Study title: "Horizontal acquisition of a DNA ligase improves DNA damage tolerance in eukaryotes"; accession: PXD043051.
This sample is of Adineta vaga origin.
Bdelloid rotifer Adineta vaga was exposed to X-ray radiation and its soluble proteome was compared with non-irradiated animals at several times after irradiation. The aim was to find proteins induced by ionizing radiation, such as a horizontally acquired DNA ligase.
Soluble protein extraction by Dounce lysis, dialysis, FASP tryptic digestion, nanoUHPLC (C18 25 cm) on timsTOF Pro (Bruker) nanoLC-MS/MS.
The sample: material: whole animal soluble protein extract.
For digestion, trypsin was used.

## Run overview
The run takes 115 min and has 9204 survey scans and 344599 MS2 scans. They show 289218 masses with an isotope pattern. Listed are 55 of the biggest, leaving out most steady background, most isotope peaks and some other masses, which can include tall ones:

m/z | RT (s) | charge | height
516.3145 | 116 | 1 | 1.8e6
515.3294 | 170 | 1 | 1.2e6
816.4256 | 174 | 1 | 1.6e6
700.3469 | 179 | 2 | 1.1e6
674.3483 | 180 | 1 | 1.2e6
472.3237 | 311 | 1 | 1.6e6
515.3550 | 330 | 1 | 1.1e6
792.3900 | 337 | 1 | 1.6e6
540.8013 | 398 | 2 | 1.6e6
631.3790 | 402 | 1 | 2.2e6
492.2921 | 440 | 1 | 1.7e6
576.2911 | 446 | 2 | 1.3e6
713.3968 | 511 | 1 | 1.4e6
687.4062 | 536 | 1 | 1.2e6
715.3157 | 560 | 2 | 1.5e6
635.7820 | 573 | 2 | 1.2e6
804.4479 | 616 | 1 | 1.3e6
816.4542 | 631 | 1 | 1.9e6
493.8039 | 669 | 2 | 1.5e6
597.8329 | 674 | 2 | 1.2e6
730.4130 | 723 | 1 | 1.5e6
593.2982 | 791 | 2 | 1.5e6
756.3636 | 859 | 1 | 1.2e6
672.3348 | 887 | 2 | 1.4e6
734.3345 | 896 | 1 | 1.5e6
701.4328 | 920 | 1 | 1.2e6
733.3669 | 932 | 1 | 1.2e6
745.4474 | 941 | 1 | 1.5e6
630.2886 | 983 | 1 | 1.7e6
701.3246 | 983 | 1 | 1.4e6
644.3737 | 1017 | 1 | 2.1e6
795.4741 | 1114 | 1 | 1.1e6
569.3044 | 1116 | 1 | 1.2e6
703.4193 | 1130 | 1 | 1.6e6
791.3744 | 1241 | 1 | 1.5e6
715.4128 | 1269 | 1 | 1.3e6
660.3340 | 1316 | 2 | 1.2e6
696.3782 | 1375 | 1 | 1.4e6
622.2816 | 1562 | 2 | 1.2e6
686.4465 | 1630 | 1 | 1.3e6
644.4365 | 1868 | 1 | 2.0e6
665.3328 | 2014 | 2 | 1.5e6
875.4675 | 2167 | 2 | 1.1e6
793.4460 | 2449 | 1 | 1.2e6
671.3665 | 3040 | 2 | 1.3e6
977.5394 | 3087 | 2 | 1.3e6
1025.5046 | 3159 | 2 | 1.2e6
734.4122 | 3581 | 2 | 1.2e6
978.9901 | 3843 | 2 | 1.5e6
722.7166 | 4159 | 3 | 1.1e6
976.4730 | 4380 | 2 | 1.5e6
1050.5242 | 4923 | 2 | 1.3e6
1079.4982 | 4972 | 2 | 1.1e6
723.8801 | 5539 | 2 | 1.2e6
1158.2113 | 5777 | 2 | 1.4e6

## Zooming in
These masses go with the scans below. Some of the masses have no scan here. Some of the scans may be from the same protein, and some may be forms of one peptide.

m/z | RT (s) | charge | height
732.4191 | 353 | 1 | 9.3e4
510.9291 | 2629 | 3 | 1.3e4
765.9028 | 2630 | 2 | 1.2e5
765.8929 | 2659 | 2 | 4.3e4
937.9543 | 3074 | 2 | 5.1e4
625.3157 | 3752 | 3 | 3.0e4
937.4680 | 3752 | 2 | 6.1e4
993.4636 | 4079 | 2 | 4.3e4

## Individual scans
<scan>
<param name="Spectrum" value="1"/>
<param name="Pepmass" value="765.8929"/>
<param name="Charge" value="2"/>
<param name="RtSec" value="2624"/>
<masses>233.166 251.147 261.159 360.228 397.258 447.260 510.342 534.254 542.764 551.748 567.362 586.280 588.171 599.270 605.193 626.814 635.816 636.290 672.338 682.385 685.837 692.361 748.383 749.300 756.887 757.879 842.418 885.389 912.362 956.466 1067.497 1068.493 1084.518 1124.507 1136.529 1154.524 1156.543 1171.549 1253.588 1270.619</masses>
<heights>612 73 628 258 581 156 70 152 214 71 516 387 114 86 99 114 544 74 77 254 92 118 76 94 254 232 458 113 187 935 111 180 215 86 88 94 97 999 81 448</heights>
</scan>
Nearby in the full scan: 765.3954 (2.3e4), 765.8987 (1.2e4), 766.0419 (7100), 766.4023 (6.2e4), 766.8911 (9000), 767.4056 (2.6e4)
Sequences that fit:
#1 FLVSQNC[Carbamidomethyl]DGLHLK, probability 99%
Protein: protein acetyllysine N-acetyltransferase (EDS130_LOCUS16790, A0A814JHU3, Adineta ricciae)
Peaks accounted for:
397.258  y3
510.342  y4
567.362  y5
682.385  y6
842.418  y7
956.466  y8
1084.518  y9
542.764  y9²⁺
1171.549  y10
586.280  y10²⁺
1270.619  y11
635.816  y11²⁺
692.361  y12²⁺
261.159  b2
360.228  b3
447.260  b4
636.290  b11²⁺
1067.497  y9-NH3
534.254  y9-NH3²⁺
1154.524  y10-NH3
626.814  y11-H2O²⁺
672.338  b6-NH3
1253.588  b11-H2O
233.166  a2
756.887  p-H2O²⁺

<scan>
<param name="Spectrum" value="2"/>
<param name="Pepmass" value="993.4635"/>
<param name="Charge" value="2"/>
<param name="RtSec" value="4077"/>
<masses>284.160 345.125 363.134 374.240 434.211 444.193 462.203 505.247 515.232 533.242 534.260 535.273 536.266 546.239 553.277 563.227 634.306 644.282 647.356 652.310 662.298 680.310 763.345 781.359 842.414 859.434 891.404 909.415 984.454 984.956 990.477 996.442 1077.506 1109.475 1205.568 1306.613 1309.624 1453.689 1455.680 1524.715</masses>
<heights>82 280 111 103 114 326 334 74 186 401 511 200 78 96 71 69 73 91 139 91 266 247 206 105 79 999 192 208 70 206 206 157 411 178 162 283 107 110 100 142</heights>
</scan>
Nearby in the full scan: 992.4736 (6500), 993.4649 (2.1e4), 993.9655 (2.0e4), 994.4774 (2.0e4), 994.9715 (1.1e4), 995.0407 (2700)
Sequences that fit:
#1 C[Carbamidomethyl]TTVAFTQSMPDVC[Propionamide]LNK, probability 75%
#2 another sequence or form, probability 25%
Protein: protein acetyllysine N-acetyltransferase (EDS130_LOCUS16790, A0A814JHU3, Adineta ricciae), if the peptide is right
Peaks accounted for:
374.240  y3
647.356  y5
859.434  y7
990.477  y8
1077.506  y9
1205.568  y10
1306.613  y11
1453.689  y12
1524.715  y13
363.134  b3
462.203  b4
533.242  b5
680.310  b6
781.359  b7
909.415  b8
996.442  b9
842.414  y7-NH3
345.125  b3-H2O
444.193  b4-H2O
515.232  b5-H2O
662.298  b6-H2O
763.345  b7-H2O
891.404  b8-H2O
1109.475  b10-H2O
505.247  a5
652.310  a6
984.454  p-H2O²⁺
984.956  p-NH3²⁺

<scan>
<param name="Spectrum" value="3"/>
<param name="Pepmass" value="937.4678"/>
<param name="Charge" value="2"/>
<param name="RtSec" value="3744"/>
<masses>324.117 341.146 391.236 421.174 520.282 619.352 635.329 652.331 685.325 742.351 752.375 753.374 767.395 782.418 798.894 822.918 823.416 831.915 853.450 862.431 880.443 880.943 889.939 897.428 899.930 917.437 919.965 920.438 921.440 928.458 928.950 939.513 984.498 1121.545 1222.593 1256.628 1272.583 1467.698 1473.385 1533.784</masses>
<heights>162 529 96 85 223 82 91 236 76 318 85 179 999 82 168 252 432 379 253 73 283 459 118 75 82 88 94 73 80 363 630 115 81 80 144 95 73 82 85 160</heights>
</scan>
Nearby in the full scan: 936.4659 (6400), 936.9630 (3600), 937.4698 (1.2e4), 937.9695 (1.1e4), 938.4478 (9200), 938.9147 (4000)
Sequences that fit:
#1 NPEPTLTHMAYVELMK, probability 99%
Protein: protein acetyllysine N-acetyltransferase (EDS130_LOCUS16790, A0A814JHU3, Adineta ricciae)
Peaks accounted for:
391.236  y3
520.282  y4
619.352  y5
782.418  y6
853.450  y7
984.498  y8
1121.545  y9
1222.593  y10
1533.784  y13
767.395  y13²⁺
831.915  y14²⁺
880.443  y15²⁺
341.146  b3
652.331  b6
753.374  b7
742.351  b13²⁺
798.894  b14²⁺
822.918  y14-H2O²⁺
823.416  y14-NH3²⁺
324.117  b3-NH3
421.174  b4-NH3
928.458  p-H2O²⁺
928.950  p-NH3²⁺
880.943  y15²⁺ isotope

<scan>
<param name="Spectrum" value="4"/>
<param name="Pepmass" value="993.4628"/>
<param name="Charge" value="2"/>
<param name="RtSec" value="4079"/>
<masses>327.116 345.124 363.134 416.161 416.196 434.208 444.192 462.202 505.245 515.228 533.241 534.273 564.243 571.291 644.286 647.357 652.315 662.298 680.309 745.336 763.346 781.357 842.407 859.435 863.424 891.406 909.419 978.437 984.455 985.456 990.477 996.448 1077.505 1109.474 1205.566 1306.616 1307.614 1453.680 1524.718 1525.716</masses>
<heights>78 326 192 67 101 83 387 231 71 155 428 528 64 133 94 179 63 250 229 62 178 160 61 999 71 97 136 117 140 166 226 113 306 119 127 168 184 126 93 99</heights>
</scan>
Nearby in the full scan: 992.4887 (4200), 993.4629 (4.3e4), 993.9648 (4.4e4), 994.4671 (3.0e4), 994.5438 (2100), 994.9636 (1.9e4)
Sequences that fit: unknown

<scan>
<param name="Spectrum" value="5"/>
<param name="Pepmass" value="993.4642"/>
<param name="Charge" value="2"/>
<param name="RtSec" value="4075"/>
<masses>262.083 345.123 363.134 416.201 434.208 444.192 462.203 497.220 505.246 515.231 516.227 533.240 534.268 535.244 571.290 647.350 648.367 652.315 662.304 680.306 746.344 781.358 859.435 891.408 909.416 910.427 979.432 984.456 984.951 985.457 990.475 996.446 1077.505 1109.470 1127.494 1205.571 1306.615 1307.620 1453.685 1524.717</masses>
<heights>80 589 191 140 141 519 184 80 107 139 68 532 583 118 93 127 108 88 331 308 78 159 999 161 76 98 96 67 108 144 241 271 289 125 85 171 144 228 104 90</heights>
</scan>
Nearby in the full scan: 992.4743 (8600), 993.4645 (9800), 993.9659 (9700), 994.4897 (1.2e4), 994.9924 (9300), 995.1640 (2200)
Sequences that fit: no confident match

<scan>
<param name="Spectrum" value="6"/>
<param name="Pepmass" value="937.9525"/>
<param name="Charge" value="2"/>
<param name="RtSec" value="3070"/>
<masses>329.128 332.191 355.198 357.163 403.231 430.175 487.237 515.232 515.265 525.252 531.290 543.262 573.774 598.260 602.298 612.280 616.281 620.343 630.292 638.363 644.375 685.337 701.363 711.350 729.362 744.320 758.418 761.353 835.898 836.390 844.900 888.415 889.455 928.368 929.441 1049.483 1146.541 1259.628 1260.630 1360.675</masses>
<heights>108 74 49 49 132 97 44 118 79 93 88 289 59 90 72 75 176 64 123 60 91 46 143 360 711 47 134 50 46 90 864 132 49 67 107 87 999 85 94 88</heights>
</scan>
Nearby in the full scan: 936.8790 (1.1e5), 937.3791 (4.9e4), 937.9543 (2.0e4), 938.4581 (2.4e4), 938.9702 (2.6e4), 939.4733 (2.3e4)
Sequences that fit:
#1 VSPAC[Carbamidomethyl]TLPC[Propionamide]MNLQGGQK, probability 60%
#2 another sequence or form, probability 40%
Protein: protein acetyllysine N-acetyltransferase (EDS130_LOCUS16790, A0A814JHU3, Adineta ricciae), if the peptide is right
Peaks accounted for:
332.191  y3
1049.483  y9
525.252  y9²⁺
1146.541  y10
573.774  y10²⁺
1259.628  y11
1360.675  y12
844.900  y15²⁺
888.415  y16²⁺
355.198  b4
515.232  b5
616.281  b6
729.362  b7
835.898  y15-H2O²⁺
836.390  y15-NH3²⁺
598.260  b6-H2O
711.350  b7-H2O
487.237  a5
701.363  a7
929.441  p-NH3²⁺
329.128  int(PAC[Carbamidomethyl])
430.175  int(PAC[Carbamidomethyl]T)
543.262  int(PAC[Carbamidomethyl]TL)
1260.630  y11 isotope

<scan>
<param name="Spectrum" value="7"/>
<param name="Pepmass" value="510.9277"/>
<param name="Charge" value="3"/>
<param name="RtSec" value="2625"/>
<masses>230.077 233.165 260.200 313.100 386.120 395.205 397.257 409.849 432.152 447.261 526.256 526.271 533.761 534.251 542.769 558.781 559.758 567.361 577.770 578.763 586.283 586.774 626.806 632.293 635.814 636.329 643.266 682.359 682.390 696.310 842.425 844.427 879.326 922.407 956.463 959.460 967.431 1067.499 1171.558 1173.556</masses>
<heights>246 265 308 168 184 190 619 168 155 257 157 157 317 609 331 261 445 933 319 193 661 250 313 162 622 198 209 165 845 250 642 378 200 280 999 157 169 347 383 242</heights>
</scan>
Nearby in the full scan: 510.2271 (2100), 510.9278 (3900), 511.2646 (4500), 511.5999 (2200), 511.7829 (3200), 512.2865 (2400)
The same neutral mass as scan 1, at another charge and at about the same time. Shared peaks include scan 1's y5, y6, y7, y8, y9²⁺, y10, y10²⁺ and y11²⁺.
Sequences that fit:
#1 FLVSQNC[Carbamidomethyl]DGLHLK, probability 99%
Protein: protein acetyllysine N-acetyltransferase (EDS130_LOCUS16790, A0A814JHU3, Adineta ricciae)
Peaks accounted for:
260.200  y2
397.257  y3
567.361  y5
682.390  y6
842.425  y7
956.463  y8
542.769  y9²⁺
1171.558  y10
586.283  y10²⁺
635.814  y11²⁺
447.261  b4
1067.499  y9-NH3
533.761  y9-H2O²⁺
534.251  y9-NH3²⁺
577.770  y10-NH3²⁺
626.806  y11-H2O²⁺
233.165  a2

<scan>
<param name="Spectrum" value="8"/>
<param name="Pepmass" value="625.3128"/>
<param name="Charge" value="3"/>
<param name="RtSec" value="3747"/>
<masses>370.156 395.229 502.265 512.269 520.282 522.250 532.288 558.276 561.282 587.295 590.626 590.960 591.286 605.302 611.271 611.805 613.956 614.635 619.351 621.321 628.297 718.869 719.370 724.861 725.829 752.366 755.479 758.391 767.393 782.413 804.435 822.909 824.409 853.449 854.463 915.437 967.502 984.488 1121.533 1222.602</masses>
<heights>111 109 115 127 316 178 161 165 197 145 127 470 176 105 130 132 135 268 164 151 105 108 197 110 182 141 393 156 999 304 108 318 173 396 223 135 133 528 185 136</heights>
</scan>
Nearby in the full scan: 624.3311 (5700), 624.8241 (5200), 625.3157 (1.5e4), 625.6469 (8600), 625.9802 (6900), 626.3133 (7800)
The same neutral mass as scan 3, in a different charge state and at about the same time. The peaks in common include scan 3's y4, y5, y6, y7, y8, y9, y10 and y13²⁺.
Sequences that fit:
#1 NPEPTLTHMAYVELMK, probability 99%
Protein: protein acetyllysine N-acetyltransferase (EDS130_LOCUS16790, A0A814JHU3, Adineta ricciae)
Peaks accounted for:
520.282  y4
619.351  y5
782.413  y6
853.449  y7
984.488  y8
1121.533  y9
561.282  y9²⁺
1222.602  y10
611.805  y10²⁺
718.869  y12²⁺
767.393  y13²⁺
587.295  y15³⁺
628.297  b11²⁺
502.265  y4-H2O
758.391  y13-H2O²⁺
822.909  y14-H2O²⁺
370.156  int(THM)

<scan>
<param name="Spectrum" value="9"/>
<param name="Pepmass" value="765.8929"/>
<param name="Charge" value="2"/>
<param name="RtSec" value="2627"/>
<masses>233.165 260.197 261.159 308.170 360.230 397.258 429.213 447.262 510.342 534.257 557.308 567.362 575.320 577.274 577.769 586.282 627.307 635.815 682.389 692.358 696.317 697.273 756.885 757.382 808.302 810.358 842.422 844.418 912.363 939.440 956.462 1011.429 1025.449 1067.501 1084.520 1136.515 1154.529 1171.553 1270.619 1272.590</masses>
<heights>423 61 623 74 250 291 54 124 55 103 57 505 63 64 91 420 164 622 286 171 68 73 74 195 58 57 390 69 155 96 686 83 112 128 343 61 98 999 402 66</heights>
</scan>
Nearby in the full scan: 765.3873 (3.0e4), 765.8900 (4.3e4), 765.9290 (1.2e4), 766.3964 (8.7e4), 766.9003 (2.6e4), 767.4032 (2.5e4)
The same precursor as scan 1 and at about the same time. The peaks in common include that scan's y7, y8, y9, y10, y10²⁺, y11, y11²⁺ and y12²⁺.
Sequences that fit:
#1 FLVSQNC[Carbamidomethyl]DGLHLK, probability 99%
Protein: protein acetyllysine N-acetyltransferase (EDS130_LOCUS16790, A0A814JHU3, Adineta ricciae)
Peaks accounted for:
260.197  y2
397.258  y3
510.342  y4
567.362  y5
682.389  y6
842.422  y7
956.462  y8
1084.520  y9
1171.553  y10
586.282  y10²⁺
1270.619  y11
635.815  y11²⁺
692.358  y12²⁺
261.159  b2
360.230  b3
447.262  b4
575.320  b5
939.440  y8-NH3
1067.501  y9-NH3
534.257  y9-NH3²⁺
1154.529  y10-NH3
577.274  y10-H2O²⁺
577.769  y10-NH3²⁺
627.307  y11-NH3²⁺
557.308  b5-H2O
233.165  a2
756.885  p-H2O²⁺
757.382  p-NH3²⁺
308.170  int(GLH)
429.213  int(VSQN)

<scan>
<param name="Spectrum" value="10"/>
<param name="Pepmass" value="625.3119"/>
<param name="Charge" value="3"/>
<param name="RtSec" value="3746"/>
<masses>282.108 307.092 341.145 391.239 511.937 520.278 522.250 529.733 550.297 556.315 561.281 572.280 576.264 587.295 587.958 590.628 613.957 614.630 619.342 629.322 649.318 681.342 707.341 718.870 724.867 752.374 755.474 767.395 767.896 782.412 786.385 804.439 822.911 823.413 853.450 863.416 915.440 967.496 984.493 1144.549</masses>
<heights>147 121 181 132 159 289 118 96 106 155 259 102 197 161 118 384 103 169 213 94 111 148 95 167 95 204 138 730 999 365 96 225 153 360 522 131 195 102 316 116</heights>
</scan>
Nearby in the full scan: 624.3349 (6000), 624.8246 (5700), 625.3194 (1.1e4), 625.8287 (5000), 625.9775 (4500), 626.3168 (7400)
The same precursor as scan 8 and at about the same time. Recurring here: that scan's y5, y6, y7, y8, y9²⁺, y12²⁺, y13²⁺ and y15³⁺.
Sequences that fit:
#1 NPEPTLTHMAYVELMK, probability 99%
Protein: protein acetyllysine N-acetyltransferase (EDS130_LOCUS16790, A0A814JHU3, Adineta ricciae)
Peaks accounted for:
391.239  y3
520.278  y4
619.342  y5
782.412  y6
853.450  y7
984.493  y8
561.281  y9²⁺
718.870  y12²⁺
767.395  y13²⁺
587.295  y15³⁺
341.145  b3
822.911  y14-H2O²⁺
823.413  y14-NH3²⁺
550.297  int(PTLTH)
681.342  int(PTLTHM)
767.896  y13²⁺ isotope

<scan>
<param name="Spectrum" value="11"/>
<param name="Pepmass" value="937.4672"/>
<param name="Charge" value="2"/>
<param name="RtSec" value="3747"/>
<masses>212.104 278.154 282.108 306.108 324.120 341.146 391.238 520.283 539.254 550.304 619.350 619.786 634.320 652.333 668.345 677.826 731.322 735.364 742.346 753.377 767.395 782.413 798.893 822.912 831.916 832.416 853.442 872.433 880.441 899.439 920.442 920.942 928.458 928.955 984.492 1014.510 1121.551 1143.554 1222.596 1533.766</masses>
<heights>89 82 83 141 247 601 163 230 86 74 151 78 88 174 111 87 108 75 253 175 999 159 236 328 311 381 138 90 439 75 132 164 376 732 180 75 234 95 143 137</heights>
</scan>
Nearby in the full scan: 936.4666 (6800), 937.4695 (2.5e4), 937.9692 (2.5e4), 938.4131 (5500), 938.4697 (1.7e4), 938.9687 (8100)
The same precursor as scan 3 and at about the same time. Shared peaks include scan 3's y7, y8, y9, y10, y13, y13²⁺, y14²⁺ and y15²⁺.
Sequences that fit:
#1 NPEPTLTHMAYVELMK, probability 99%
Protein: protein acetyllysine N-acetyltransferase (EDS130_LOCUS16790, A0A814JHU3, Adineta ricciae)
Peaks accounted for:
278.154  y2
391.238  y3
520.283  y4
619.350  y5
782.413  y6
853.442  y7
984.492  y8
1121.551  y9
1222.596  y10
668.345  y11²⁺
1533.766  y13
767.395  y13²⁺
831.916  y14²⁺
880.441  y15²⁺
212.104  b2
341.146  b3
539.254  b5
652.333  b6
753.377  b7
677.826  b12²⁺
742.346  b13²⁺
798.893  b14²⁺
822.912  y14-H2O²⁺
324.120  b3-NH3
634.320  b6-H2O
735.364  b7-H2O
872.433  b8-H2O
619.786  b11-NH3²⁺
928.458  p-H2O²⁺
928.955  p-NH3²⁺
832.416  y14²⁺ isotope

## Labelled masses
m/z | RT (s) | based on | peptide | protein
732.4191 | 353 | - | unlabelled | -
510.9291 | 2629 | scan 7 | FLVSQNC[Carbamidomethyl]DGLHLK | protein acetyllysine N-acetyltransferase (A0A814JHU3)
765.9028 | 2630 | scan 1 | FLVSQNC[Carbamidomethyl]DGLHLK | protein acetyllysine N-acetyltransferase (A0A814JHU3)
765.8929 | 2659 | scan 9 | FLVSQNC[Carbamidomethyl]DGLHLK | protein acetyllysine N-acetyltransferase (A0A814JHU3)
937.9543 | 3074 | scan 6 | VSPAC[Carbamidomethyl]TLPC[Propionamide]MNLQGGQK (uncertain) | protein acetyllysine N-acetyltransferase (A0A814JHU3), if the peptide is right
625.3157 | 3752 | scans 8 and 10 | NPEPTLTHMAYVELMK | protein acetyllysine N-acetyltransferase (A0A814JHU3)
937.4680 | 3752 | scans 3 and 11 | NPEPTLTHMAYVELMK | protein acetyllysine N-acetyltransferase (A0A814JHU3)
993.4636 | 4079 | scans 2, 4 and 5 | C[Carbamidomethyl]TTVAFTQSMPDVC[Propionamide]LNK (uncertain) | protein acetyllysine N-acetyltransferase (A0A814JHU3), if the peptide is right

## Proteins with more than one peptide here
- Scans 1, 3, 7, 8, 9, 10 and 11: 2 peptides of protein acetyllysine N-acetyltransferase (EDS130_LOCUS16790, A0A814JHU3, Adineta ricciae). These scans cover residues 78-93 and 99-111 of its 296 residues. Scans 2 and 6 may belong here too.